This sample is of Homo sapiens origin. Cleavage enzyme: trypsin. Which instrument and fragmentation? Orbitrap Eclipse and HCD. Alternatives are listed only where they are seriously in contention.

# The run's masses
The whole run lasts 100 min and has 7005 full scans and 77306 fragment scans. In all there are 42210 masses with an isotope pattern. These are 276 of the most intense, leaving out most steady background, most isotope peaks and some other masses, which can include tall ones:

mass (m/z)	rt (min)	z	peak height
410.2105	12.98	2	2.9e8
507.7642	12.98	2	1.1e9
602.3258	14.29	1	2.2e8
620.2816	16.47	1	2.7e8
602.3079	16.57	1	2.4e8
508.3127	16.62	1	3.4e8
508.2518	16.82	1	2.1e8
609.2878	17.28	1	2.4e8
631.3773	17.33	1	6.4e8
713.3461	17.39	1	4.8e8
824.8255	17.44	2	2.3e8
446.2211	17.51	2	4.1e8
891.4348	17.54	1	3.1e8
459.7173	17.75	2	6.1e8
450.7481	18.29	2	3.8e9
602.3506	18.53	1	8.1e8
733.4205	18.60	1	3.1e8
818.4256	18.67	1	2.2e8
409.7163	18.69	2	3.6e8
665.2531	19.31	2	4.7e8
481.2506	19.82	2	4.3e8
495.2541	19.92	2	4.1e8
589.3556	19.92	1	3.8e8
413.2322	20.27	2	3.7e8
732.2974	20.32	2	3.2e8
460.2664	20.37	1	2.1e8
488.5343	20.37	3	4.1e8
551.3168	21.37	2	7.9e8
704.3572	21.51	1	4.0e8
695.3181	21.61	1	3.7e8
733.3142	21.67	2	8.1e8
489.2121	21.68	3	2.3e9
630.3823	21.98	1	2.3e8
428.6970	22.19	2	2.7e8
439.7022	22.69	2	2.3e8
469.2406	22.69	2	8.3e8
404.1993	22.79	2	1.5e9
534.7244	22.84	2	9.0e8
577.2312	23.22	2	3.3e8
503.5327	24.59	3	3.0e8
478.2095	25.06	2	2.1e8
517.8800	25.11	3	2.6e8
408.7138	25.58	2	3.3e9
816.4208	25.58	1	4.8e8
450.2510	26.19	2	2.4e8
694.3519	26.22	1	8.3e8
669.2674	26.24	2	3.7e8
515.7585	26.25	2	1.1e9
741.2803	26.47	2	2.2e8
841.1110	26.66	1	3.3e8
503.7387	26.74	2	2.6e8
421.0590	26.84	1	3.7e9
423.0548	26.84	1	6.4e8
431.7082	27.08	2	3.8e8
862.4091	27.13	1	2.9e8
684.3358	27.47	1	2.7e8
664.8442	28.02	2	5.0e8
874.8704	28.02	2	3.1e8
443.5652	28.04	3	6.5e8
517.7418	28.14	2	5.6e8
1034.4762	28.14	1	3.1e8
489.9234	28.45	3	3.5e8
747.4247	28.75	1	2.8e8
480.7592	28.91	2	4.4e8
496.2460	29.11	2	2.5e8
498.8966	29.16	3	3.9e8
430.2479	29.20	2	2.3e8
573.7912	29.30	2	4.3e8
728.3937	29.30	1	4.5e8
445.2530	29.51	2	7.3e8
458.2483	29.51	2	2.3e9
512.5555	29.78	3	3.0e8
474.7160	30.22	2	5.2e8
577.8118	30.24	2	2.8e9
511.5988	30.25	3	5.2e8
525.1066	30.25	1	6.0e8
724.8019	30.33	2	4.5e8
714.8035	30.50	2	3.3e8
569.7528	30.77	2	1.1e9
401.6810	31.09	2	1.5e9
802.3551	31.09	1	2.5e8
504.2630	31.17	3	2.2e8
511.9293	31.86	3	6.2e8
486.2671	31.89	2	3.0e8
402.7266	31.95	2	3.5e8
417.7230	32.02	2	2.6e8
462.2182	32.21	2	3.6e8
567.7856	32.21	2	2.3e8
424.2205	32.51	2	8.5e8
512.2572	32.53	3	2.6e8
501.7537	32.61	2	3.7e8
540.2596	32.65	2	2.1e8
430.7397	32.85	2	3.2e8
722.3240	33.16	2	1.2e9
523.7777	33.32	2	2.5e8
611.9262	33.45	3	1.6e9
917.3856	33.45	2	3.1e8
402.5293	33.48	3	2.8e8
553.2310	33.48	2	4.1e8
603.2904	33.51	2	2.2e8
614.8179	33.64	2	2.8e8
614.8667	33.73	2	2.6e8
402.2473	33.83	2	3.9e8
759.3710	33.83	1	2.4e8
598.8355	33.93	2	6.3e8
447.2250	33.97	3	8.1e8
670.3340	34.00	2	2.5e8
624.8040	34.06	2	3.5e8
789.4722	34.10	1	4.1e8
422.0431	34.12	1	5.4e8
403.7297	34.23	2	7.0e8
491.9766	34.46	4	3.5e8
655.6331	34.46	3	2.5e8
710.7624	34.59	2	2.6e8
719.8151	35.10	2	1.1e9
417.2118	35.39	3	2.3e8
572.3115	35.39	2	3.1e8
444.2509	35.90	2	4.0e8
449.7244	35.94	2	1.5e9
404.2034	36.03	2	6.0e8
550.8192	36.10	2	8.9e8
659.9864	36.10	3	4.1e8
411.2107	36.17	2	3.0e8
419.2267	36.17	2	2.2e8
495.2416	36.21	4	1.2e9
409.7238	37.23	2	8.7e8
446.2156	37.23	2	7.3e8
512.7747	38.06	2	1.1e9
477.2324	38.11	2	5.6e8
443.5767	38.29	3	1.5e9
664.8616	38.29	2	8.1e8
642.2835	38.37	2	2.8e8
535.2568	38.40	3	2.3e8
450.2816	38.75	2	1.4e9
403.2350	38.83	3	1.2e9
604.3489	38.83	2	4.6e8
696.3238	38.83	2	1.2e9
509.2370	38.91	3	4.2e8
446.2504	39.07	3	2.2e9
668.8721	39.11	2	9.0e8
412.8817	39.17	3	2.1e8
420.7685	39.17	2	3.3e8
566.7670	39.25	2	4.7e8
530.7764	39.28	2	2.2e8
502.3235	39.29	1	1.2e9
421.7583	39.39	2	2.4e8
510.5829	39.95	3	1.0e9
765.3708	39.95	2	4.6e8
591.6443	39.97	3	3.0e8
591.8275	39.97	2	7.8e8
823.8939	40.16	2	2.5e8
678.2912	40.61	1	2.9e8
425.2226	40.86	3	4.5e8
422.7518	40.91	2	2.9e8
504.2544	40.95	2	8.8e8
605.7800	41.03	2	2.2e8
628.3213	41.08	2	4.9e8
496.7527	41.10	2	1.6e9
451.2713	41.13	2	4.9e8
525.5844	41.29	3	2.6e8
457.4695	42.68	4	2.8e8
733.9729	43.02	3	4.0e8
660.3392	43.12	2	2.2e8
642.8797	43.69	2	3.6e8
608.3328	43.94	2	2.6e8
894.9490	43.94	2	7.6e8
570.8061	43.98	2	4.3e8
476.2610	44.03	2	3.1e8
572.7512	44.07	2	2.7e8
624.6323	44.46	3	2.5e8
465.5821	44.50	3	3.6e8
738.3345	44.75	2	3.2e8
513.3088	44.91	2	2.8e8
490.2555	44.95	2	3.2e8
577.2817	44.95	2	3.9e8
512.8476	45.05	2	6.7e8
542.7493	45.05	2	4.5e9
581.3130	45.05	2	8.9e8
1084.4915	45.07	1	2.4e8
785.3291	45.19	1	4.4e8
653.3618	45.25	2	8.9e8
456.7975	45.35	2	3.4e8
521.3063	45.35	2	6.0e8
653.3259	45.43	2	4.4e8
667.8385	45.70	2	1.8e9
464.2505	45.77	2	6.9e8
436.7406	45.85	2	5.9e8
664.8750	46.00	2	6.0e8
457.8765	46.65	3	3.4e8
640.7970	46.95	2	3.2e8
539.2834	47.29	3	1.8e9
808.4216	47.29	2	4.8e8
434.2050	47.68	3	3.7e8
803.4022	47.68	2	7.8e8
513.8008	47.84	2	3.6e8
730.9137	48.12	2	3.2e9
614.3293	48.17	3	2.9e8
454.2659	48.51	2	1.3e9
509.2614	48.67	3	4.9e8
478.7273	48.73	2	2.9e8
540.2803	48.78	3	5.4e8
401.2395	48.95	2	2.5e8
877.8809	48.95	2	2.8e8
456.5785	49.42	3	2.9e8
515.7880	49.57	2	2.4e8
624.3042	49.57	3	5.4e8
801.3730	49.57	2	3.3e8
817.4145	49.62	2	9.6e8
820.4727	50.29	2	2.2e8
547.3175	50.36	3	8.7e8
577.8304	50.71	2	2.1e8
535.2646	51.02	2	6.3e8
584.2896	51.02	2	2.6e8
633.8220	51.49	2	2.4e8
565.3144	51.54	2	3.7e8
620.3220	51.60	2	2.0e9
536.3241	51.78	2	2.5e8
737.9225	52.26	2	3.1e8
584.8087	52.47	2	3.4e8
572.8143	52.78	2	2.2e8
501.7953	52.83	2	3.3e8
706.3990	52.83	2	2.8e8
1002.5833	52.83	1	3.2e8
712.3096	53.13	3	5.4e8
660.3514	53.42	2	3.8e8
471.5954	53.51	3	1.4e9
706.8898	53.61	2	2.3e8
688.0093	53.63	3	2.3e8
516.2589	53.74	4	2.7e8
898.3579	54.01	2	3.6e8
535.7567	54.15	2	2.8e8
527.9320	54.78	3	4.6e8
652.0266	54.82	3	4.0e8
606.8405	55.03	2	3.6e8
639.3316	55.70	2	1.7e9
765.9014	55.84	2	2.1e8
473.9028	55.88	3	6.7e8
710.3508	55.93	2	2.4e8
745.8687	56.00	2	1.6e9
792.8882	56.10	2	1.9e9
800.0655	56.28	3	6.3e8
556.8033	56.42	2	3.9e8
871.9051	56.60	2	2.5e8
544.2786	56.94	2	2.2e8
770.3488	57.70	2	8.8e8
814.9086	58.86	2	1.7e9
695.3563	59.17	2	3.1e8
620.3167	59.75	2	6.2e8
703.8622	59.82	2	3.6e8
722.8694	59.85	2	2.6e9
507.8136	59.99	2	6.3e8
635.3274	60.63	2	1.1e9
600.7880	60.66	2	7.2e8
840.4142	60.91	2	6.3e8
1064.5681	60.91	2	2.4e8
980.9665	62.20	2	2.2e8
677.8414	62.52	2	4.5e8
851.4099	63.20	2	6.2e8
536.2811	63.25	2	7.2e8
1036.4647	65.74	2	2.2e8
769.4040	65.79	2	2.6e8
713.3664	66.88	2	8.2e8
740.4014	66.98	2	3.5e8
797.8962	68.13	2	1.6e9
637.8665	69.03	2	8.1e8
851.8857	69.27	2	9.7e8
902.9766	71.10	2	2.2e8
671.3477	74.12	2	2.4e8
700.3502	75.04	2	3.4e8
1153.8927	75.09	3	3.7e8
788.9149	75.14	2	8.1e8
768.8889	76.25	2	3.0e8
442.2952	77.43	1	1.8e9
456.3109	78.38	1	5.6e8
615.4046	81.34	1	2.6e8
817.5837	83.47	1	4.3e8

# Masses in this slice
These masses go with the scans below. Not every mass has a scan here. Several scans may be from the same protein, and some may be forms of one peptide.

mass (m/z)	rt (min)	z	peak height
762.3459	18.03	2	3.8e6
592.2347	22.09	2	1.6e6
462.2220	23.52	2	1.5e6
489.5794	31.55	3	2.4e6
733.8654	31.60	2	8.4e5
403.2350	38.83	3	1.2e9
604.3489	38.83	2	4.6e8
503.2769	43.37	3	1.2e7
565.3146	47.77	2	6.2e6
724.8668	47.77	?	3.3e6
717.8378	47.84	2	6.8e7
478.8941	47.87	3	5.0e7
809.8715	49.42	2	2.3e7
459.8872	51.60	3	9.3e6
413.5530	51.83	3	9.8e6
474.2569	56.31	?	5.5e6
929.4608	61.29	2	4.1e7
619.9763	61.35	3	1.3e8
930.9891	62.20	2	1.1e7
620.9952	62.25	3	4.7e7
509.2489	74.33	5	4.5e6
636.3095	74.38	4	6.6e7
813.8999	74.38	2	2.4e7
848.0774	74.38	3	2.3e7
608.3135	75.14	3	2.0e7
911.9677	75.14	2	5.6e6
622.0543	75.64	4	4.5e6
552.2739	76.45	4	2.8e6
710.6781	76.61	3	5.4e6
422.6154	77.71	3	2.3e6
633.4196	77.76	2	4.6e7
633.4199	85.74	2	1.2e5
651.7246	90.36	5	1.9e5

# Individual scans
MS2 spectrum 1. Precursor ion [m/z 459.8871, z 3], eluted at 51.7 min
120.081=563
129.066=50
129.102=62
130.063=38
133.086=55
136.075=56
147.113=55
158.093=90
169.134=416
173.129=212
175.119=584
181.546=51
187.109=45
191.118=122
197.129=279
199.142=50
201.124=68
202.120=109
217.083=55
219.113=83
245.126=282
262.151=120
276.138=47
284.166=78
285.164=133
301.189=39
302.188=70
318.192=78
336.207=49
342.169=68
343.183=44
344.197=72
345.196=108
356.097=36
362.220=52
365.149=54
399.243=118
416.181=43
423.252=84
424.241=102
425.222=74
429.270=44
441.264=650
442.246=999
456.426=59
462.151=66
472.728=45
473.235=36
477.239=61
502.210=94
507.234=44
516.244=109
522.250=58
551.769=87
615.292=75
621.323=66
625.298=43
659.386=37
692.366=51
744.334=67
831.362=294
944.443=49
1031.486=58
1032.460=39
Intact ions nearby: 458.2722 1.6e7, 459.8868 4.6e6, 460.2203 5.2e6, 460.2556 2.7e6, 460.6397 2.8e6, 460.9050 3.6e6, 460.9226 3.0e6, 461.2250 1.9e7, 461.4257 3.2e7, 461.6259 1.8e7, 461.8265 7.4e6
Marked peaks: 147.113 [y1], 365.149 [y3], 502.210 [y4], 615.292 [y5], 744.334 [y6], 831.362 [y7], 416.181 [y7(2+)], 944.443 [y8], 472.728 [y8(2+)], 1031.486 [y9], 516.244 [y9(2+)], 551.769 [y10(2+)], 625.298 [y11(2+)], 129.066 [b2], 276.138 [b3], 129.102 [y1-18], 507.234 [y9-18(2+)], 120.081 [Imm-F]
Assignment: GAFASLSELHCDK, probability 0.99

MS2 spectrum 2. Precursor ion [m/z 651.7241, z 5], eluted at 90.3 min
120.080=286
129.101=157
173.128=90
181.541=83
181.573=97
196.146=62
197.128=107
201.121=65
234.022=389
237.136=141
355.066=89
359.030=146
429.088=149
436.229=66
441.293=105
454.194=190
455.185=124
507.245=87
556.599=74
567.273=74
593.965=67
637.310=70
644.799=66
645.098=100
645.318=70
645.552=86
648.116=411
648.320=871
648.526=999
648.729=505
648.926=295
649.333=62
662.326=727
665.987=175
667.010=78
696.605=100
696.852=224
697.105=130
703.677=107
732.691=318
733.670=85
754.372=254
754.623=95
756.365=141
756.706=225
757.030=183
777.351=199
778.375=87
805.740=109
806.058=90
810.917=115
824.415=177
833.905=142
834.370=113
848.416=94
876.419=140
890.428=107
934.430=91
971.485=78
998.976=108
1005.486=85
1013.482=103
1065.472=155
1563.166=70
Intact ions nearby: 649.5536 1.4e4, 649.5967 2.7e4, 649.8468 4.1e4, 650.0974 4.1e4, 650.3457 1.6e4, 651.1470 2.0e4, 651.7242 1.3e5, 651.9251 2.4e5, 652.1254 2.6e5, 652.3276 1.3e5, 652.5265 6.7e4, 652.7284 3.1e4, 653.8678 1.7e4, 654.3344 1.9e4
Marked peaks: 436.229 [y3], 662.326 [y5], 777.351 [y6], 876.419 [y7], 1013.482 [y8], 507.245 [y8(2+)], 833.905 [y13(2+)], 890.428 [y14(2+)], 593.965 [y14(3+)], 665.987 [y16(3+)], 703.677 [y17(3+)], 732.691 [y18(3+)], 756.365 [y19(3+)], 454.194 [b4-18], 455.185 [b4-17], 567.273 [b5-18], 824.415 [b8-17], 971.485 [b9-17], 648.116 [precursor-18(5+)], 648.320 [precursor-17(5+)], 173.128 [int SL-28], 201.121 [int SL], 237.136 [int HV], 120.080 [Imm-F], 648.526 [precursor-17(5+) 13C], 648.729 [precursor-17(5+) 13C2], 648.926 [precursor-17(5+) 13C3], 756.706 [y19(3+) 13C]
Assignment: QLDDLKGAFASLSELHC[Carbamidomethyl]DKLHVDPENFR, probability 0.90

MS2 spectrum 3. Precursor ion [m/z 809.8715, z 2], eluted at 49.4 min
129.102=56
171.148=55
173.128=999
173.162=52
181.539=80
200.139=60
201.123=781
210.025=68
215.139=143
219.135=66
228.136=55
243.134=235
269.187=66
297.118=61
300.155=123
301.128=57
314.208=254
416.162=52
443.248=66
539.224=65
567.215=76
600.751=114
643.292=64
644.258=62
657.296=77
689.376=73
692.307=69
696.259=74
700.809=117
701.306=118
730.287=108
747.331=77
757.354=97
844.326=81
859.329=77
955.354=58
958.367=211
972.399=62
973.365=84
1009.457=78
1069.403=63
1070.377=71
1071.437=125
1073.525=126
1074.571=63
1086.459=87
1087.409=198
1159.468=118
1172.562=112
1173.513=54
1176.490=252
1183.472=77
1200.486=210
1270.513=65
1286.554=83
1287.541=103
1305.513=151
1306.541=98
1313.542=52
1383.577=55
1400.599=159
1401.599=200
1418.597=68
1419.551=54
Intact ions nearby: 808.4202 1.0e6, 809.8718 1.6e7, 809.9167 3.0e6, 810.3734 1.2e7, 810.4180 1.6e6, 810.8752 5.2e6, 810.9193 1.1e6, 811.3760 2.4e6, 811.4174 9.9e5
Marked peaks: 219.135 [y2], 747.331 [y6], 1176.490 [y10], 1305.513 [y11], 1418.597 [y12], 201.123 [b2], 314.208 [b3], 443.248 [b4], 1009.457 [b9], 1286.554 [b11], 1400.599 [b12], 700.809 [b12(2+)], 757.354 [b13(2+)], 1159.468 [y10-17], 1287.541 [y11-18], 644.258 [y11-18(2+)], 1401.599 [y12-17], 701.306 [y12-17(2+)], 1383.577 [b12-17], 692.307 [b12-17(2+)], 173.128 [a2], 200.139 [int NL-28], 215.139 [int LE-28], 228.136 [int NL], 243.134 [int LE], 300.155 [int LEG], 301.128 [int HY]
Assignment: SLLEGQEDHYNNLS, probability 0.99

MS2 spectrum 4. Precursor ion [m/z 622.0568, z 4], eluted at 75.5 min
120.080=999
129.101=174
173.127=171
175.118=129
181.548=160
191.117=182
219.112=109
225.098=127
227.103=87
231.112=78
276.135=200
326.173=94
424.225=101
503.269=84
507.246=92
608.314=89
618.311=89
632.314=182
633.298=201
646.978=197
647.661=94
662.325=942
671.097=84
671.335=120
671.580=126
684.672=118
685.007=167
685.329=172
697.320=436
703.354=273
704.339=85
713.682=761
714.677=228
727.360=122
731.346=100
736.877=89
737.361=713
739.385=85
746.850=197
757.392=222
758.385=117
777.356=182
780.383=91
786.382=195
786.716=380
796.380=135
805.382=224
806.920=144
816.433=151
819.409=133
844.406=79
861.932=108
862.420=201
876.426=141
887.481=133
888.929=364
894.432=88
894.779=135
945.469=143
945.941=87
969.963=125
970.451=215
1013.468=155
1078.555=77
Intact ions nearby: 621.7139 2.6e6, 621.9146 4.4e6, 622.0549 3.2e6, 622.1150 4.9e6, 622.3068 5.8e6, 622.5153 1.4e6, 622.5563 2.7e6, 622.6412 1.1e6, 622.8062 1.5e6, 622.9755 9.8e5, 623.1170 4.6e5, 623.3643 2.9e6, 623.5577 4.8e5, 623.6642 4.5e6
Against scan 2, the neutral mass is about 769.39 Da lighter. Shared peaks include that scan's y5, y6, y7 and y8.
Marked peaks: 175.118 [y1], 662.325 [y5], 777.356 [y6], 876.426 [y7], 1013.468 [y8], 861.932 [y14(2+)], 969.963 [y16(2+)], 646.978 [y16(3+)], 684.672 [y17(3+)], 713.682 [y18(3+)], 737.361 [y19(3+)], 786.382 [y20(3+)], 276.135 [b3], 507.246 [b10(2+)], 736.877 [b14(2+)], 805.382 [b15(2+)], 796.380 [b15-18(2+)], 191.117 [int AF-28], 219.112 [int AF], 227.103 [int PE], 120.080 [Imm-F], 685.007 [y17(3+) 13C], 786.716 [y20(3+) 13C]
Assignment: GAFASLSELHCDKLHVDPENFR, probability 0.99

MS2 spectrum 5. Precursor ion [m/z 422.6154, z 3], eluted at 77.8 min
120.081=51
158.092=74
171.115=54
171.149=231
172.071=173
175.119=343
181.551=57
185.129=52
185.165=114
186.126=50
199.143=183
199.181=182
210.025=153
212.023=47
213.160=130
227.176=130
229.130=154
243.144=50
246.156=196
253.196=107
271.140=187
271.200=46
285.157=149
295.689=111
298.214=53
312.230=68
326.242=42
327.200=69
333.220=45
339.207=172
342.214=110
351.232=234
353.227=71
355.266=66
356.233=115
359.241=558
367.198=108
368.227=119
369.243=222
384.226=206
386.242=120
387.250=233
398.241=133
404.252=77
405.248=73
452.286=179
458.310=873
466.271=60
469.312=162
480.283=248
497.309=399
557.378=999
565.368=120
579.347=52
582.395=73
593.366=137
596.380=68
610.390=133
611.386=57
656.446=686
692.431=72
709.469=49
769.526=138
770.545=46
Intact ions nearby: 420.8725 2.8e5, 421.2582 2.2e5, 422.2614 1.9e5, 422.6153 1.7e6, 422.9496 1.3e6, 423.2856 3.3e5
Marked peaks: 175.119 [y1], 246.156 [y2], 359.241 [y3], 458.310 [y4], 557.378 [y5], 656.446 [y6], 769.526 [y7], 227.176 [b2], 398.241 [b4], 497.309 [b5], 610.390 [b6], 709.469 [b7], 158.092 [y1-17], 229.130 [y2-17], 342.214 [y3-17], 480.283 [b5-17], 593.366 [b6-17], 692.431 [b7-17], 199.181 [a2], 469.312 [a5], 582.395 [a6], 171.149 [int VV-28], 172.071 [int GN], 185.129 [int LA], 185.165 [int VL-28], 199.143 [int VV], 213.160 [int VL], 271.140 [int GNV], 285.157 [int LGN], 298.214 [int VVV], 312.230 [int VLV], 327.200 [int NVL], 384.226 [int LGNV]
Assignment: LLGNVLVVVLAR, probability 0.99

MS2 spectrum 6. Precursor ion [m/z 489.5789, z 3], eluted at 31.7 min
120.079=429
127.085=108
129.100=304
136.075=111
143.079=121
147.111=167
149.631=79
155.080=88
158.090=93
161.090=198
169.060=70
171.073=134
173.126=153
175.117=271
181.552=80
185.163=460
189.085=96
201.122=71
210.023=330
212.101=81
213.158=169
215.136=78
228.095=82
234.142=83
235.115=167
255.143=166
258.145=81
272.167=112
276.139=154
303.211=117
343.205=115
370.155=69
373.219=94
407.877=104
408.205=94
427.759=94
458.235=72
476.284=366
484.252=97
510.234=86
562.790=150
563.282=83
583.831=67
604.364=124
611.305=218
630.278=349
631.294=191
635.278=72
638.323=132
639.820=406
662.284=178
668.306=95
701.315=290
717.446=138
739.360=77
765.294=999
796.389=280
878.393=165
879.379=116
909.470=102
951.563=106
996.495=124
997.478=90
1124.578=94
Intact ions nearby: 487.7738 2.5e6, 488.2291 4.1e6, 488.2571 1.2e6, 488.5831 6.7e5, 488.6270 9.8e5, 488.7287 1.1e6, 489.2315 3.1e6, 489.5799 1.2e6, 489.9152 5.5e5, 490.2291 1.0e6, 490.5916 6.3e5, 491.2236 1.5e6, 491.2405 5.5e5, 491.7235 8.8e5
Marked peaks: 147.111 [y1], 303.211 [y2], 638.323 [y5], 739.360 [y6], 796.389 [y7], 909.470 [y8], 996.495 [y9], 1124.578 [y11], 562.790 [y11(2+)], 611.305 [y12(2+)], 407.877 [y12(3+)], 639.820 [y13(2+)], 189.085 [b2], 129.100 [y1-18], 563.282 [y4-18], 171.073 [b2-18], 228.095 [b3-18], 161.090 [a2], 212.101 [int GPG], 258.145 [int SLG], 136.075 [Imm-Y]
Assignment: STGPGASLGTGYDRK, probability 0.99

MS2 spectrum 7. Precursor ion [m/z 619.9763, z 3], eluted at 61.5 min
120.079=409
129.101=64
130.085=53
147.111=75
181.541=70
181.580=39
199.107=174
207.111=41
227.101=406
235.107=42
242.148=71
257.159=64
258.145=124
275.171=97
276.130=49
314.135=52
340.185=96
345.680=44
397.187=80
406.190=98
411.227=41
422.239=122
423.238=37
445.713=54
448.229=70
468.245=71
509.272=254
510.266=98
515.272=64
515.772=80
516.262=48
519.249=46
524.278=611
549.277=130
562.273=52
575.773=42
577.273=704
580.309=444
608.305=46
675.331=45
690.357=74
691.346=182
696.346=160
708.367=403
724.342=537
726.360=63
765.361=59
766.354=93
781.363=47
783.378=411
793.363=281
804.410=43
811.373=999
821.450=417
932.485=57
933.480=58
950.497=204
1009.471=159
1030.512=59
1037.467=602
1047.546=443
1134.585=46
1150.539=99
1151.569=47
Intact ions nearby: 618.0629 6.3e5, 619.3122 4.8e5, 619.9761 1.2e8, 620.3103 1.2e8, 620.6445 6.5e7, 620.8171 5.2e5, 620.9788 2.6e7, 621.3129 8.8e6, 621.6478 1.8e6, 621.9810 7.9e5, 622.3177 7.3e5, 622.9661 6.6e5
Marked peaks: 147.111 [y1], 275.171 [y2], 422.239 [y3], 509.272 [y4], 580.309 [y5], 708.367 [y6], 821.450 [y7], 411.227 [y7(2+)], 950.497 [y8], 1047.546 [y9], 524.278 [y9(2+)], 1134.585 [y10], 448.229 [b4], 577.273 [b5], 724.342 [b6], 811.373 [b7], 406.190 [b7(2+)], 1037.467 [b9], 675.331 [b12(2+)], 129.101 [y1-18], 130.085 [y1-17], 257.159 [y2-18], 258.145 [y2-17], 690.357 [y6-18], 691.346 [y6-17], 345.680 [y6-18(2+)], 932.485 [y8-18], 1030.512 [y9-17], 515.272 [y9-18(2+)], 793.363 [b7-18], 397.187 [b7-18(2+)], 445.713 [b8-18(2+)], 783.378 [b14-18(2+)], 549.277 [a5], 696.346 [a6], 1009.471 [a9], 199.107 [int PE-28], 207.111 [int FS-28], 227.101 [int PE], 235.107 [int FS], 242.148 [int LQ], 314.135 [int SPE], 340.185 [int PEL], 468.245 [int PELQ], 120.079 [Imm-F], 515.772 [y9-18(2+) 13C]
Assignment: RFGSEFSPELQASFQK, probability 0.99

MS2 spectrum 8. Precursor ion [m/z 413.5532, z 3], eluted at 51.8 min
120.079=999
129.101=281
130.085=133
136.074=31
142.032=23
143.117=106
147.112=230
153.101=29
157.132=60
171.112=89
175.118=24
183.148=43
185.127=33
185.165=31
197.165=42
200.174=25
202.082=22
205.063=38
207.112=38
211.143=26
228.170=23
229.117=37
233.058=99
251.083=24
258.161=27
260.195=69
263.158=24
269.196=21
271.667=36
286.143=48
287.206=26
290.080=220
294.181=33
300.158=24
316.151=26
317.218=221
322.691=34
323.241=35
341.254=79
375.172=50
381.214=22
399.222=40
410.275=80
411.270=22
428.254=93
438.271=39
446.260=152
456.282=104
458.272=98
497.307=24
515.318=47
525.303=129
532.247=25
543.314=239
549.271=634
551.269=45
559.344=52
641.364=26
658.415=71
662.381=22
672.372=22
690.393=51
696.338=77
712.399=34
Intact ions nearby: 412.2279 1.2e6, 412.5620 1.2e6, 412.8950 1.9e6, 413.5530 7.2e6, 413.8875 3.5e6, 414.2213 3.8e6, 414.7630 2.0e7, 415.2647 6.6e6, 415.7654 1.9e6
Marked peaks: 147.112 [y1], 260.195 [y2], 317.218 [y3], 446.260 [y4], 549.271 [y5], 696.338 [y6], 228.170 [b2], 341.254 [b3], 456.282 [b4], 543.314 [b5], 129.101 [y1-18], 130.085 [y1-17], 428.254 [y4-18], 532.247 [y5-17], 211.143 [b2-17], 323.241 [b3-18], 438.271 [b4-18], 525.303 [b5-18], 263.158 [b5-18(2+)], 672.372 [b6-18], 200.174 [a2], 515.318 [a5], 143.117 [int GL-28], 171.112 [int GL], 205.063 [int CE-28], 229.117 [int LD], 233.058 [int CE], 251.083 [int FC], 290.080 [int CEG], 300.158 [int EGL], 316.151 [int LDS], 120.079 [Imm-F]
Assignment: KVLDSFCEGLK, probability 0.99

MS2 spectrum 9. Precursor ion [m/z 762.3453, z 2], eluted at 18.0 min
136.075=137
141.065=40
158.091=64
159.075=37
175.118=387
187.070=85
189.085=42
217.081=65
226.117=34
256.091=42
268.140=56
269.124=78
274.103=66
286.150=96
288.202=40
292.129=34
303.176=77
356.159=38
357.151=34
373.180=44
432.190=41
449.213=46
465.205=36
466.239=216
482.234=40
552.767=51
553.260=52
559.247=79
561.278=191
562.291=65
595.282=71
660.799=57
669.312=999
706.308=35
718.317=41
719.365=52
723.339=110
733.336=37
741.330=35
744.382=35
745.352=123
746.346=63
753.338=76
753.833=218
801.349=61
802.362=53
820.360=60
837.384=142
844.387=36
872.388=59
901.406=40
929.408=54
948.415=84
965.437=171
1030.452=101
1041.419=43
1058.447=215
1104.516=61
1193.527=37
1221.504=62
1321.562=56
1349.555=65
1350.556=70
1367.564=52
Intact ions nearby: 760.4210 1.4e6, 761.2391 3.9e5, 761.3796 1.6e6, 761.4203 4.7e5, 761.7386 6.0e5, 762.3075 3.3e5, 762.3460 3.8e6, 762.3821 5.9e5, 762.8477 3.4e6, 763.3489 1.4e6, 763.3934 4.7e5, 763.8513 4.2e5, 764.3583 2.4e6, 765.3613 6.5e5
Marked peaks: 175.118 [y1], 303.176 [y2], 466.239 [y3], 595.282 [y4], 723.339 [y5], 837.384 [y6], 965.437 [y7], 561.278 [y8(2+)], 669.312 [y10(2+)], 187.070 [b2], 274.103 [b3], 559.247 [b5], 801.349 [b7], 929.408 [b8], 465.205 [b8(2+)], 1058.447 [b9], 1221.504 [b10], 1349.555 [b11], 158.091 [y1-17], 286.150 [y2-17], 449.213 [y3-17], 706.308 [y5-17], 820.360 [y6-17], 948.415 [y7-17], 1104.516 [y8-17], 552.767 [y8-17(2+)], 660.799 [y10-17(2+)], 718.317 [y11-17(2+)], 256.091 [b3-18], 1041.419 [b9-17], 159.075 [a2], 901.406 [a8], 1030.452 [a9], 753.338 [precursor-18(2+)], 753.833 [precursor-17(2+)], 189.085 [int SE-28], 217.081 [int SE], 292.129 [int YQ], 373.180 [int SER], 136.075 [Imm-Y], 1350.556 [b11 13C]
Assignment: ADSERQNQEYQR, probability 0.99

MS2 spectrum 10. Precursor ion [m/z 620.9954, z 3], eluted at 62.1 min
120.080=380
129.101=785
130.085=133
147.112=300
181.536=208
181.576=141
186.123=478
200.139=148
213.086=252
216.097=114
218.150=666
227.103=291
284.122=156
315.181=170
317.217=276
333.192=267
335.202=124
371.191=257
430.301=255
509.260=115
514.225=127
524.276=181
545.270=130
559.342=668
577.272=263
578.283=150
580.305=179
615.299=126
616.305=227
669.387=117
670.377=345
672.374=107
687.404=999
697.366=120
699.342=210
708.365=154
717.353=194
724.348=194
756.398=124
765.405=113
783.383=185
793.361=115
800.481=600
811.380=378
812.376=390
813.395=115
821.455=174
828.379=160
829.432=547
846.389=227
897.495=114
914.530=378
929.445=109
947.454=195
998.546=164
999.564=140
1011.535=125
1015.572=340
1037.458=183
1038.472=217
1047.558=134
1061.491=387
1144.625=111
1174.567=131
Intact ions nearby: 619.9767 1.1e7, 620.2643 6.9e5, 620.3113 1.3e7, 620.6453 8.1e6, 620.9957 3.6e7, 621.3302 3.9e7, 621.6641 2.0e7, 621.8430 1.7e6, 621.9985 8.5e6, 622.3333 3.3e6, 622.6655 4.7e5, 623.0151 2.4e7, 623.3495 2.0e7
Marked peaks: 147.112 [y1], 218.150 [y2], 559.342 [y5], 687.404 [y6], 800.481 [y7], 1015.572 [y9], 1061.491 [b9], 1174.567 [b10], 129.101 [y1-18], 130.085 [y1-17], 200.139 [y2-18], 669.387 [y6-18], 670.377 [y6-17], 335.202 [y6-18(2+)], 998.546 [y9-17]
Assignment: IIMELDMQSIQDIIAK, probability 0.90
Probably co-isolated: RFGSEFSPELQASFQK (3+), giving 577.272 [b5], 580.305 [y5], 708.365 [y6], 1037.458 [b9]

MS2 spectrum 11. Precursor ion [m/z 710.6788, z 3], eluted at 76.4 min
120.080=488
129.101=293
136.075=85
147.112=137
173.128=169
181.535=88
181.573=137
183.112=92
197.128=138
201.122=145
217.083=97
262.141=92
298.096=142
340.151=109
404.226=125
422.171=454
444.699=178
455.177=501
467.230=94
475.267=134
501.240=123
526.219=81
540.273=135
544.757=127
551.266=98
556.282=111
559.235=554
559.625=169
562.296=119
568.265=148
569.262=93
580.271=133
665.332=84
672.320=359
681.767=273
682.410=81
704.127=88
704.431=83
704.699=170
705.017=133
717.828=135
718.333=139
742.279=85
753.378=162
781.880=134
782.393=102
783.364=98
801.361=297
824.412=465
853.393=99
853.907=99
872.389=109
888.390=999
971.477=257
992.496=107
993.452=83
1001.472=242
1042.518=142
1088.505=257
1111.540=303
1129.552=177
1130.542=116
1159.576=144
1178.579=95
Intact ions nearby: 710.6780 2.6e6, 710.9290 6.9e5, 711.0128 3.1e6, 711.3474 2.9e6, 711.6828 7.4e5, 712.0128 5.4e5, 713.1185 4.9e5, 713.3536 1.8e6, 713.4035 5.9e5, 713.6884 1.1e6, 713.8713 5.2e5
Marked peaks: 147.112 [y1], 262.141 [y2], 422.171 [y3], 559.235 [y4], 672.320 [y5], 801.361 [y6], 888.390 [y7], 444.699 [y7(2+)], 1001.472 [y8], 501.240 [y8(2+)], 1088.505 [y9], 544.757 [y9(2+)], 580.271 [y10(2+)], 717.828 [y13(2+)], 781.880 [y14(2+)], 340.151 [b3], 455.177 [b4], 568.265 [b5], 753.378 [b7], 824.412 [b8], 971.477 [b9], 1042.518 [b10], 1129.552 [b11], 665.332 [b13(2+)], 129.101 [y1-18], 1111.540 [b11-18], 556.282 [b11-18(2+)], 197.128 [a2], 173.128 [int SL-28], 183.112 [int SL-18], 201.122 [int SL], 217.083 [int SE], 298.096 [int HC[Carbamidomethyl]], 404.226 [int KGAF], 120.080 [Imm-F], 718.333 [y13(2+) 13C]
Assignment: [Gln->pyro-Glu]-QLDDLKGAFASLSELHC[Carbamidomethyl]DK, probability 0.99

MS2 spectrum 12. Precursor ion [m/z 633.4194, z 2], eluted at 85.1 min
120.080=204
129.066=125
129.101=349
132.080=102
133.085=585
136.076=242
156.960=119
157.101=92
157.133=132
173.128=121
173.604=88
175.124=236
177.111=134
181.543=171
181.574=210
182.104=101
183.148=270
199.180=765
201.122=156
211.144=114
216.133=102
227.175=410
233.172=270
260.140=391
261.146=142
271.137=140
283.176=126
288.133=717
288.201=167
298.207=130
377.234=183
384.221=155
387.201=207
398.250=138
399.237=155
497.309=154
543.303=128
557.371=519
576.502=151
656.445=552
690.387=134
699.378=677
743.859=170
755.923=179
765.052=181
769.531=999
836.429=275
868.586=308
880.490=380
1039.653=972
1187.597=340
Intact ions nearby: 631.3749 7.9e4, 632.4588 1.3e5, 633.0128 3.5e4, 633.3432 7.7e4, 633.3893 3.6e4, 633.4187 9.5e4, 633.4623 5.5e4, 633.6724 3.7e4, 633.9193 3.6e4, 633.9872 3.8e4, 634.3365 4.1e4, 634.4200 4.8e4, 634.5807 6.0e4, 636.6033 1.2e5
The same neutral mass as scan 5, in a different charge state, but 7 min later. Recurring here: that scan's b2, b5, y5, y6 and y7.
Marked peaks: 557.371 [y5], 656.445 [y6], 769.531 [y7], 868.586 [y8], 1039.653 [y10], 227.175 [b2], 497.309 [b5], 199.180 [a2], 271.137 [int GNV], 384.221 [int LGNV]
Assignment: LLGNVLVVVLAR, probability 0.90

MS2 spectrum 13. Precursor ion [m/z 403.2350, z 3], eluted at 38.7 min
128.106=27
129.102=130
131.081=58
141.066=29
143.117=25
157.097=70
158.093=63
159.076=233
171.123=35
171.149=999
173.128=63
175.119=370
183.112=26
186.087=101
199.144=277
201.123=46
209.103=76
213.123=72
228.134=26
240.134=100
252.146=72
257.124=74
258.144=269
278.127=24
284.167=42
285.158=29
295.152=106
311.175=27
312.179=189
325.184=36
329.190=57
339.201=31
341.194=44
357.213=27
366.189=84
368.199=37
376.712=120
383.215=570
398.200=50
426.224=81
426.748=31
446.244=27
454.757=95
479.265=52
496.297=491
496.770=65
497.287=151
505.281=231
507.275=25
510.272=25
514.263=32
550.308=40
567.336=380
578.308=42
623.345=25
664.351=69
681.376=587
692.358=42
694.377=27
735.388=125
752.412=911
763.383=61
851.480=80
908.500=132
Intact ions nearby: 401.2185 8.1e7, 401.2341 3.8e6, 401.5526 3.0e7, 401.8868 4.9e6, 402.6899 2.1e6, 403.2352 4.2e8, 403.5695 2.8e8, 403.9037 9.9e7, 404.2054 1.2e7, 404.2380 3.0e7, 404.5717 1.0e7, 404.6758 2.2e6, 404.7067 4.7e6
Marked peaks: 175.119 [y1], 312.179 [y2], 383.215 [y3], 496.297 [y4], 567.336 [y5], 284.167 [y5(2+)], 681.376 [y6], 341.194 [y6(2+)], 752.412 [y7], 376.712 [y7(2+)], 851.480 [y8], 908.500 [y9], 454.757 [y9(2+)], 505.281 [y10(2+)], 199.144 [b2], 357.213 [b4], 158.093 [y1-17], 295.152 [y2-17], 366.189 [y3-17], 479.265 [y4-17], 550.308 [y5-17], 664.351 [y6-17], 735.388 [y7-17], 368.199 [y7-17(2+)], 446.244 [y9-17(2+)], 496.770 [y10-17(2+)], 339.201 [b4-18], 623.345 [b7-18], 694.377 [b8-18], 171.149 [a2], 129.102 [int GV-28], 131.081 [int TG-28], 141.066 [int TG-18], 157.097 [int GV], 159.076 [int TG], 173.128 [int VT-28], 183.112 [int VT-18], 186.087 [int AN], 201.123 [int VT], 209.103 [int AH], 228.134 [int GVA], 240.134 [int VTG-18], 257.124 [int ANA], 258.144 [int VTG], 285.158 [int VAN]
Assignment: VVTGVANALAHR, probability 0.99

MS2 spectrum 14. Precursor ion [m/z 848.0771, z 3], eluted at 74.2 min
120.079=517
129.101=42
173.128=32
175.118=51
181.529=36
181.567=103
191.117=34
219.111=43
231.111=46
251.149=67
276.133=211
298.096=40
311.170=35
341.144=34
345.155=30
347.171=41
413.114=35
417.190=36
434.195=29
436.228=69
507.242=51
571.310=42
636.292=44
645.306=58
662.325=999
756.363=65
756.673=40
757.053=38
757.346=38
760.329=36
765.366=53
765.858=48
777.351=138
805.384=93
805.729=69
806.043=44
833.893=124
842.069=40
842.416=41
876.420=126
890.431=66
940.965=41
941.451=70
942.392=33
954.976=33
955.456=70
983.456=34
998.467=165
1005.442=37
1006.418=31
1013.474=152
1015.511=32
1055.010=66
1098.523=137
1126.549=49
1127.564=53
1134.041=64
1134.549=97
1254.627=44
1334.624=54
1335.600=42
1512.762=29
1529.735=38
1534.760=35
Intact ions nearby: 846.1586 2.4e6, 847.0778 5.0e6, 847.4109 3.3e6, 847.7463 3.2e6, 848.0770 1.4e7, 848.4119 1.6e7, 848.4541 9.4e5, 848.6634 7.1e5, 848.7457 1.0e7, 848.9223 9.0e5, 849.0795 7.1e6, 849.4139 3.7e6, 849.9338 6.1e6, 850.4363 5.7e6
Compared with scan 4, the neutral mass is about 57.01 Da heavier. The peaks in common include that scan's b3, y1, y5, y6, y7 and y8. Moved by the same mass, divided by the ion's charge: that scan's b14(2+) to 765.366, b15(2+) to 833.893, y14(2+) to 890.431, y16(2+) to 998.467, y20(3+) to 805.384.
Marked peaks: 175.118 [y1], 436.228 [y3], 662.325 [y5], 777.351 [y6], 876.420 [y7], 1013.474 [y8], 507.242 [y8(2+)], 1126.549 [y9], 890.431 [y14(2+)], 998.467 [y16(2+)], 1055.010 [y17(2+)], 1098.523 [y18(2+)], 1134.041 [y19(2+)], 805.384 [y20(3+)], 276.133 [b3], 347.171 [b4], 1529.735 [b14], 765.366 [b14(2+)], 833.893 [b15(2+)], 760.329 [y6-17], 756.363 [b14-18(2+)], 842.069 [precursor-18(3+)], 191.117 [int AF-28], 219.111 [int AF], 251.149 [int LH], 298.096 [int HC[Carbamidomethyl]], 341.144 [int PEN], 120.079 [Imm-F], 1134.549 [y19(2+) 13C]
Assignment: GAFASLSELHC[Carbamidomethyl]DKLHVDPENFR, probability 0.99

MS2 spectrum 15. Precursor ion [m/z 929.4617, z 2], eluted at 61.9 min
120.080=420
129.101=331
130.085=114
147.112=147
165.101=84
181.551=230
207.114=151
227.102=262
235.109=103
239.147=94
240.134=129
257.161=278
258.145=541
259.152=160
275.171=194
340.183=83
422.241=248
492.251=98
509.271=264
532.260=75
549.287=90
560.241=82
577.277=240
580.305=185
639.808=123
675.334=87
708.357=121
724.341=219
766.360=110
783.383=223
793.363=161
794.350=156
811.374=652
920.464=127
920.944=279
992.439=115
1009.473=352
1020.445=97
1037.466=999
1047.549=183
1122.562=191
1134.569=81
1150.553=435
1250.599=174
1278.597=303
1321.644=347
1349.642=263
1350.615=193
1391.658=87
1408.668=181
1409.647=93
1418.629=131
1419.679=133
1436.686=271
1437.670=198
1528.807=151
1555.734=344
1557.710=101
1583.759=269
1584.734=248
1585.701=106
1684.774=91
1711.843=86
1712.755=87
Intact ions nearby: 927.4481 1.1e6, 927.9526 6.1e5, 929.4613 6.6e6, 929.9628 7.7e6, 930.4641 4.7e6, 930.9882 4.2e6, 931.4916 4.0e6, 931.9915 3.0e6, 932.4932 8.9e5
The same neutral mass as scan 7, at another charge and at about the same time. Recurring here: scan 7's y1, y2, y3, y4, y5, y6, y9 and y10.
Marked peaks: 147.112 [y1], 275.171 [y2], 422.241 [y3], 509.271 [y4], 580.305 [y5], 708.357 [y6], 1047.549 [y9], 1134.569 [y10], 577.277 [b5], 724.341 [b6], 811.374 [b7], 1037.466 [b9], 1150.553 [b10], 1278.597 [b11], 639.808 [b11(2+)], 1349.642 [b12], 675.334 [b12(2+)], 1436.686 [b13], 1583.759 [b14], 129.101 [y1-18], 130.085 [y1-17], 257.161 [y2-18], 258.145 [y2-17], 492.251 [y4-17], 1684.774 [y15-17], 560.241 [b5-17], 793.363 [b7-18], 794.350 [b7-17], 1020.445 [b9-17], 1419.679 [b13-17], 783.383 [b14-18(2+)], 1009.473 [a9], 1122.562 [a10], 920.464 [precursor-18(2+)], 920.944 [precursor-17(2+)], 207.114 [int FS-28], 227.102 [int PE], 235.109 [int FS], 120.080 [Imm-F]
Assignment: RFGSEFSPELQASFQK, probability 0.99

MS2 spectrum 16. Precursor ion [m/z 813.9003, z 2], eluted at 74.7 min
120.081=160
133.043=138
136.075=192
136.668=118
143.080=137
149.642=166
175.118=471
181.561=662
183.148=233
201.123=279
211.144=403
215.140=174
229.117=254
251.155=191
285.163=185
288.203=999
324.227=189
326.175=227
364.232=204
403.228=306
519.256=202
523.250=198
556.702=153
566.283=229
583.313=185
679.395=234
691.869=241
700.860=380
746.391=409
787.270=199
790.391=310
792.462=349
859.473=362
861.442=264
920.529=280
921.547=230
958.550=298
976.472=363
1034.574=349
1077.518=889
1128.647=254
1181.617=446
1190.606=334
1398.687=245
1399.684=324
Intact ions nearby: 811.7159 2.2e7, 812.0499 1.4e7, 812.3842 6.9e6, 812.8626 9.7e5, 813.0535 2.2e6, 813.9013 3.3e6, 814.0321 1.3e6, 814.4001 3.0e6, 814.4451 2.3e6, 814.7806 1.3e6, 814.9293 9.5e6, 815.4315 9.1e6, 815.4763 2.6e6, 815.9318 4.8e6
Marked peaks: 175.118 [y1], 288.203 [y2], 403.228 [y3], 566.283 [y4], 792.462 [y6], 920.529 [y7], 1034.574 [y8], 1181.617 [y9], 1398.687 [y11], 229.117 [b2], 201.123 [a2], 120.081 [Imm-F], 133.043 [Imm-C(cam)], 136.075 [Imm-Y], 1399.684 [y11 13C]
Assignment: VEGC[Carbamidomethyl]FNQLLYDIR, probability 0.99

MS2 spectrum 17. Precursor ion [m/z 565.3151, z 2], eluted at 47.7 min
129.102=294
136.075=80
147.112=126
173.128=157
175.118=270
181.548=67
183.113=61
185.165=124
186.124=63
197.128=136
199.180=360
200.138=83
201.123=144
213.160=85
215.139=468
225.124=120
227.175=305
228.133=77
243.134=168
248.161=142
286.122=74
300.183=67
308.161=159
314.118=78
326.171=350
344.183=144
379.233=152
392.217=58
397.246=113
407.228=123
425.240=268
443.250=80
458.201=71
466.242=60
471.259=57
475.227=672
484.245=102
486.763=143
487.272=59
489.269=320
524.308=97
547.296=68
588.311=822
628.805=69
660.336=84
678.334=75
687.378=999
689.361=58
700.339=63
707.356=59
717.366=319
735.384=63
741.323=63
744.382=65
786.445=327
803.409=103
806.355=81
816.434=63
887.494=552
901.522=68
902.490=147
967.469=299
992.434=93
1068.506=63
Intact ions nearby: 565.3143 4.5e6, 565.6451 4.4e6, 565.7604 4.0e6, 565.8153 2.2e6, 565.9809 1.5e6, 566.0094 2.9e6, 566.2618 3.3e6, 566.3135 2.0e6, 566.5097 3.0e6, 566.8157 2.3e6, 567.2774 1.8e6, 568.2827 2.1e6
Marked peaks: 175.118 [y1], 588.311 [y5], 687.378 [y6], 227.175 [b2], 443.250 [b4], 425.240 [b4-18], 524.308 [b5-18], 199.180 [a2]
Assignment: LLSEVQPTSR, probability 0.98

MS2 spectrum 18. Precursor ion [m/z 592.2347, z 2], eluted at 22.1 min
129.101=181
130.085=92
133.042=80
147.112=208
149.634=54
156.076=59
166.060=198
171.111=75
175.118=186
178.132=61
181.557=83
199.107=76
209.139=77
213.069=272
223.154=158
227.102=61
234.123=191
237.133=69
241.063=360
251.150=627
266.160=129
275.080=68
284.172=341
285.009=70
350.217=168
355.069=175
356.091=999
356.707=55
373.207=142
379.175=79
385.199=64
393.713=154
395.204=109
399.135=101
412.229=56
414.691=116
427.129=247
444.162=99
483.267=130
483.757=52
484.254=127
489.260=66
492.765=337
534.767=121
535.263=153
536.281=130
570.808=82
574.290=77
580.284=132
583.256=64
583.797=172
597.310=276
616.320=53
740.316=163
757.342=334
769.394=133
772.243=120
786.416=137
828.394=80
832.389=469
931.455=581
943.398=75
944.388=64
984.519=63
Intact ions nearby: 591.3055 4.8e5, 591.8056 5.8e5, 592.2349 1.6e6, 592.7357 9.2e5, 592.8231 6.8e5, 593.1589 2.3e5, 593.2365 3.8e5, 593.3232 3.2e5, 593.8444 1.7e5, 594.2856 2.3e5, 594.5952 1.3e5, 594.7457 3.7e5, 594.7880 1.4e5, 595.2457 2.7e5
Marked peaks: none
Assignment: no peptide assigned

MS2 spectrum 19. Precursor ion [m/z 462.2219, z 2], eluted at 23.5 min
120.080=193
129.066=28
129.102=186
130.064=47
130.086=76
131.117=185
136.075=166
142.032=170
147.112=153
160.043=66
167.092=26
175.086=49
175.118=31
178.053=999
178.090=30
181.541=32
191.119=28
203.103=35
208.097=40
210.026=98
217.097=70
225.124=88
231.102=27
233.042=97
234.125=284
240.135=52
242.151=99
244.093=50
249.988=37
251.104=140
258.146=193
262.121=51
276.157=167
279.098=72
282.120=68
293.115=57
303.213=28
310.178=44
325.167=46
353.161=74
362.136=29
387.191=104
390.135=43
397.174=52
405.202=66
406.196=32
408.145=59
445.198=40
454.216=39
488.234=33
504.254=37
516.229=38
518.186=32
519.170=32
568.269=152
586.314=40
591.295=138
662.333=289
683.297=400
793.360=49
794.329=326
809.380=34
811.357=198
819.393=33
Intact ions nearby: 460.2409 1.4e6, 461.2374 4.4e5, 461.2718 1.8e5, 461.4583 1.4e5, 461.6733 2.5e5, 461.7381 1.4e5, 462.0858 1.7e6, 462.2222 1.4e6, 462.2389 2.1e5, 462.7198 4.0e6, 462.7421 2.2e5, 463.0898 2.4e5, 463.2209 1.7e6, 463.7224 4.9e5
Marked peaks: 147.112 [y1], 310.178 [y2], 504.254 [y4], 591.295 [y5], 662.333 [y6], 809.380 [y7], 405.202 [y7(2+)], 262.121 [b2], 129.102 [y1-18], 130.086 [y1-17], 234.125 [a2], 282.120 [int SGH], 353.161 [int ASGH], 120.080 [Imm-F], 136.075 [Imm-Y]
Assignment: NFASGHYK, probability 0.99

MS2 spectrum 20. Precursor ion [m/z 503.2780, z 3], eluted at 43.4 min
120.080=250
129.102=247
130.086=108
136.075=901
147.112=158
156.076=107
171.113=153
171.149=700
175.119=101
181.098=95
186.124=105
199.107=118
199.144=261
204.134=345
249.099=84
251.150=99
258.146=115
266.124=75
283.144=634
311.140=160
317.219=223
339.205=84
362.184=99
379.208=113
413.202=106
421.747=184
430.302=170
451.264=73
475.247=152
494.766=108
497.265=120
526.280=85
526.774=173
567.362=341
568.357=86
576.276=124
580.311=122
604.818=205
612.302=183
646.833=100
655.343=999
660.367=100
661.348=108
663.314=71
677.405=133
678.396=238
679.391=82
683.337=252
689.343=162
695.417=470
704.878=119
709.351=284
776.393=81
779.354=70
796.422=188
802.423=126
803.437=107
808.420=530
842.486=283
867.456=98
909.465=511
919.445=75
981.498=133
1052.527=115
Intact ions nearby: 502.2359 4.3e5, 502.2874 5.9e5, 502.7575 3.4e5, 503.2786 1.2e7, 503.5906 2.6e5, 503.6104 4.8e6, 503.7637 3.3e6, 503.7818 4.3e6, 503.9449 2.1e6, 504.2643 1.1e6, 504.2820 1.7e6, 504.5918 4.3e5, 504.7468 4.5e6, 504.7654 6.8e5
Compared with scan 13, the neutral mass is about 300.13 Da heavier. Shared peaks include that scan's b2. Shifted by that mass: that scan's y1 to 475.247 (y3 here), y2 to 612.302 (y4 here), y3 to 683.337 (y5 here), y4 to 796.422 (y6 here), y5 to 867.456 (y7 here).
Marked peaks: 156.076 [y1], 475.247 [y3], 612.302 [y4], 683.337 [y5], 796.422 [y6], 867.456 [y7], 981.498 [y8], 1052.527 [y9], 526.774 [y9(2+)], 604.818 [y11(2+)], 655.343 [y12(2+)], 704.878 [y13(2+)], 199.144 [b2], 646.833 [y12-17(2+)], 339.205 [b4-18], 171.149 [a2], 497.265 [precursor-18(3+)], 258.146 [int VTG], 136.075 [Imm-Y]
Assignment: VVTGVANALAHRYH, probability 0.99

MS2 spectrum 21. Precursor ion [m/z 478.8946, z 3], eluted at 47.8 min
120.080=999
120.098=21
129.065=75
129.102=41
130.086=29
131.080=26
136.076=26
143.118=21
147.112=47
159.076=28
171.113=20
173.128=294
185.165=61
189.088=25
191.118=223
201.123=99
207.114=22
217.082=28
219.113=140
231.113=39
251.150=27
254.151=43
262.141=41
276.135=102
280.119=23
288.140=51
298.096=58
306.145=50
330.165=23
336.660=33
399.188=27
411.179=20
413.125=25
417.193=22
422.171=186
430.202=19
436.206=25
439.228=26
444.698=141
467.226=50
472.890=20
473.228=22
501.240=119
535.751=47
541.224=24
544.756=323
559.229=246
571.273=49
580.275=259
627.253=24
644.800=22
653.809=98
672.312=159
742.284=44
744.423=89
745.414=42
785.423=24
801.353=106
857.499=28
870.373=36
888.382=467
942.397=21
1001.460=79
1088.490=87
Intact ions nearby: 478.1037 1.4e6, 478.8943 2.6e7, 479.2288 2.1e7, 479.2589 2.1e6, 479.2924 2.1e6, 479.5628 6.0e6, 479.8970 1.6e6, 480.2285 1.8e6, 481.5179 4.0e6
Against scan 1, this peptide measures about 57.02 Da heavier. Recurring here: that scan's b2, b3 and y1. Moved by the same mass: scan 1's y3 to 422.171, y4 to 559.229, y5 to 672.312, y6 to 801.353, y7 to 888.382.
Marked peaks: 147.112 [y1], 262.141 [y2], 422.171 [y3], 559.229 [y4], 280.119 [y4(2+)], 672.312 [y5], 336.660 [y5(2+)], 801.353 [y6], 888.382 [y7], 444.698 [y7(2+)], 501.240 [y8(2+)], 544.756 [y9(2+)], 580.275 [y10(2+)], 653.809 [y11(2+)], 436.206 [y11(3+)], 129.065 [b2], 276.135 [b3], 129.102 [y1-18], 130.086 [y1-17], 541.224 [y4-18], 870.373 [y7-18], 535.751 [y9-18(2+)], 571.273 [y10-18(2+)], 644.800 [y11-18(2+)], 472.890 [precursor-18(3+)], 131.080 [int AS-28], 159.076 [int AS], 173.128 [int SL-28], 189.088 [int SE-28], 191.118 [int AF-28], 201.123 [int SL], 217.082 [int SE], 219.113 [int AF], 251.150 [int LH], 298.096 [int HC[Carbamidomethyl]], 306.145 [int FAS], 330.165 [int LSE], 411.179 [int LHC[Carbamidomethyl]], 413.125 [int HC[Carbamidomethyl]D], 467.226 [int SELH], 120.080 [Imm-F], 473.228 [precursor-18(3+) 13C]
Assignment: GAFASLSELHC[Carbamidomethyl]DK, probability 0.99

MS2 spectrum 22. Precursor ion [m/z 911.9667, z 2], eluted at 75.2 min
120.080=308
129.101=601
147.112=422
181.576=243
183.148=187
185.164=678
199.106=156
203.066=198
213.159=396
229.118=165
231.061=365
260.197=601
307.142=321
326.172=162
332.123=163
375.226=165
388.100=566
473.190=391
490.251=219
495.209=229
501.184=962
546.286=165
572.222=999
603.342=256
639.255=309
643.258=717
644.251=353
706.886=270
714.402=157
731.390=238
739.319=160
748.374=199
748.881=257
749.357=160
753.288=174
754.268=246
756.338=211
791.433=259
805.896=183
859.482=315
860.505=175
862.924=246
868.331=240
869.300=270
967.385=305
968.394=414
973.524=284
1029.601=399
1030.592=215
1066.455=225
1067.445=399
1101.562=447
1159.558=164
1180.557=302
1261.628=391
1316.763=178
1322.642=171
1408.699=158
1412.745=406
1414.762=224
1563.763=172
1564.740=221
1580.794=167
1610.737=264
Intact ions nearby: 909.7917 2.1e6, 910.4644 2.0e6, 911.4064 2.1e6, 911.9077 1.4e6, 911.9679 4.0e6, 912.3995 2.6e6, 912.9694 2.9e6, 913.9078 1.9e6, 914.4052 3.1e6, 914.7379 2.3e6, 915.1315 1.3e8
Marked peaks: 147.112 [y1], 260.197 [y2], 375.226 [y3], 490.251 [y4], 603.342 [y5], 731.390 [y6], 859.482 [y7], 1029.601 [y9], 1261.628 [y11], 1408.699 [y12], 748.374 [y13(2+)], 805.896 [y14(2+)], 213.159 [b2], 1563.763 [b14], 129.101 [y1-18], 185.164 [a2], 120.080 [Imm-F], 748.881 [y13(2+) 13C]
Assignment: VLDSFCEGLKQLDDLK, probability 0.99

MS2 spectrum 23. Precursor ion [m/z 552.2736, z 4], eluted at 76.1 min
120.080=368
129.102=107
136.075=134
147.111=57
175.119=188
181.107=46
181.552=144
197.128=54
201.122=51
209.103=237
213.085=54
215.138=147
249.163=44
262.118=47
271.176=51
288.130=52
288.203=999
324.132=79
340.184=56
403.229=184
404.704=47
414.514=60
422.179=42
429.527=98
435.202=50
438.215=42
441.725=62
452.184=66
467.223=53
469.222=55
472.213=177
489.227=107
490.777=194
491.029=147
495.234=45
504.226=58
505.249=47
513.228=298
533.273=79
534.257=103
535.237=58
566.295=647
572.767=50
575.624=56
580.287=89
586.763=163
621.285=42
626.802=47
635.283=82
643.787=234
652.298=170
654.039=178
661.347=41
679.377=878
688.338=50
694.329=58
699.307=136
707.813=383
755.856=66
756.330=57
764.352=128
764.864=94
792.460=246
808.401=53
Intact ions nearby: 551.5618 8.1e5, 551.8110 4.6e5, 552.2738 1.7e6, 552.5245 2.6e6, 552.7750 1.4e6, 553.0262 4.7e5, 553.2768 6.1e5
Compared with scan 16, the neutral mass is about 579.28 Da heavier. Shared peaks include scan 16's y1, y2, y3, y4 and y6. Shifted by that mass: scan 16's b2 to 808.401 (b7 here).
Marked peaks: 175.119 [y1], 288.203 [y2], 403.229 [y3], 566.295 [y4], 679.377 [y5], 792.460 [y6], 209.103 [b2], 324.132 [b3], 452.184 [b4], 580.287 [b5], 340.184 [b6(2+)], 808.401 [b7], 404.704 [b7(2+)], 513.228 [b9(2+)], 586.763 [b10(2+)], 643.787 [b11(2+)], 429.527 [b11(3+)], 707.813 [b12(2+)], 472.213 [b12(3+)], 764.352 [b13(2+)], 271.176 [y2-17], 755.856 [y12-17(2+)], 661.347 [b6-18], 504.226 [b9-18(2+)], 699.307 [b12-17(2+)], 181.107 [a2], 262.118 [int FN], 120.080 [Imm-F], 136.075 [Imm-Y]
Assignment: AHDQKVEGC[Carbamidomethyl]FNQLLYDIR, probability 0.99

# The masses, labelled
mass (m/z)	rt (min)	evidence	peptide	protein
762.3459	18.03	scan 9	ADSERQNQEYQR	KRT19 (or a close relative)
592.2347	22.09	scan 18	unknown	-
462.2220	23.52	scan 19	NFASGHYK	ANXA10
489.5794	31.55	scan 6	STGPGASLGTGYDRK	CLDN3
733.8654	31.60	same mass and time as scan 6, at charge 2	STGPGASLGTGYDRK	CLDN3
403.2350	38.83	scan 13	VVTGVANALAHR	Hemoglobin fetal subunit beta (P02081) of Bos taurus (or a close relative), a contaminant
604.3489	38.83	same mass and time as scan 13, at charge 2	VVTGVANALAHR	Hemoglobin fetal subunit beta (P02081) of Bos taurus (or a close relative), a contaminant
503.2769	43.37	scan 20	VVTGVANALAHRYH	Hemoglobin fetal subunit beta (P02081) of Bos taurus (or a close relative), a contaminant
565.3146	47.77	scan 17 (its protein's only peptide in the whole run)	LLSEVQPTSR	NYNRIN (rests on one peptide)
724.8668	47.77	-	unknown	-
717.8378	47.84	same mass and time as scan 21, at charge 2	GAFASLSELHC[Carbamidomethyl]DK	Hemoglobin fetal subunit beta (P02081) of Bos taurus (or a close relative), a contaminant
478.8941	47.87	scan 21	GAFASLSELHC[Carbamidomethyl]DK	Hemoglobin fetal subunit beta (P02081) of Bos taurus (or a close relative), a contaminant
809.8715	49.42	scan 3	SLLEGQEDHYNNLS	KRT19 (or a close relative)
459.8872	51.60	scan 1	GAFASLSELHCDK	Hemoglobin fetal subunit beta (P02081) of Bos taurus (or a close relative), a contaminant
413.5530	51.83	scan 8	KVLDSFCEGLK	Hemoglobin fetal subunit beta (P02081) of Bos taurus (or a close relative), a contaminant
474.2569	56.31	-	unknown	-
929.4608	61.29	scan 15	RFGSEFSPELQASFQK	Hemoglobin fetal subunit beta (P02081) of Bos taurus (or a close relative), a contaminant
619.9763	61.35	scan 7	RFGSEFSPELQASFQK	Hemoglobin fetal subunit beta (P02081) of Bos taurus (or a close relative), a contaminant
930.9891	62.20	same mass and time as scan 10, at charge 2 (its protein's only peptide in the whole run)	IIMELDMQSIQDIIAK	ABCA10 (rests on one peptide)
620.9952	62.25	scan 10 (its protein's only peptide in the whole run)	IIMELDMQSIQDIIAK	ABCA10 (rests on one peptide)
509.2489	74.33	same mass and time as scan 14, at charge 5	GAFASLSELHC[Carbamidomethyl]DKLHVDPENFR	Hemoglobin fetal subunit beta (P02081) of Bos taurus (or a close relative), a contaminant
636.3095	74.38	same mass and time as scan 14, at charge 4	GAFASLSELHC[Carbamidomethyl]DKLHVDPENFR	Hemoglobin fetal subunit beta (P02081) of Bos taurus (or a close relative), a contaminant
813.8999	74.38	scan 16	VEGC[Carbamidomethyl]FNQLLYDIR	TSPAN1
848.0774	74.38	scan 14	GAFASLSELHC[Carbamidomethyl]DKLHVDPENFR	Hemoglobin fetal subunit beta (P02081) of Bos taurus (or a close relative), a contaminant
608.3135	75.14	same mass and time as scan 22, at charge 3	VLDSFCEGLKQLDDLK	Hemoglobin fetal subunit beta (P02081) of Bos taurus (or a close relative), a contaminant
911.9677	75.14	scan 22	VLDSFCEGLKQLDDLK	Hemoglobin fetal subunit beta (P02081) of Bos taurus (or a close relative), a contaminant
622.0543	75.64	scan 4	GAFASLSELHCDKLHVDPENFR	Hemoglobin fetal subunit beta (P02081) of Bos taurus (or a close relative), a contaminant
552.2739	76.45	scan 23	AHDQKVEGC[Carbamidomethyl]FNQLLYDIR	TSPAN1
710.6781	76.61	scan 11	[Gln->pyro-Glu]-QLDDLKGAFASLSELHC[Carbamidomethyl]DK	Hemoglobin fetal subunit beta (P02081) of Bos taurus (or a close relative), a contaminant
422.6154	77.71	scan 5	LLGNVLVVVLAR	Hemoglobin fetal subunit beta (P02081) of Bos taurus (or a close relative), a contaminant
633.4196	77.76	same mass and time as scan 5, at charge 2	LLGNVLVVVLAR	Hemoglobin fetal subunit beta (P02081) of Bos taurus (or a close relative), a contaminant
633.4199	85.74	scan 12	LLGNVLVVVLAR	Hemoglobin fetal subunit beta (P02081) of Bos taurus (or a close relative), a contaminant
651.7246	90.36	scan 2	QLDDLKGAFASLSELHC[Carbamidomethyl]DKLHVDPENFR	Hemoglobin fetal subunit beta (P02081) of Bos taurus (or a close relative), a contaminant

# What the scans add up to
- Scans 1, 2, 4, 5, 7, 8, 11, 12, 13, 14, 15, 20, 21 and 22: 10 peptides of Hemoglobin fetal subunit beta (P02081, Bos taurus), a common contaminant. These scans cover residues 65-145 of its 145 residues.
- Scans 3 and 9: 2 peptides of Keratin, type I cytoskeletal 19 (KRT19, P08727). These scans cover residues 354-365 and 382-395 of its 400 residues.
- Scans 16 and 23: 2 peptides of Tetraspanin-1 (TSPAN1, O60635). These scans cover residues 192-209 of its 241 residues.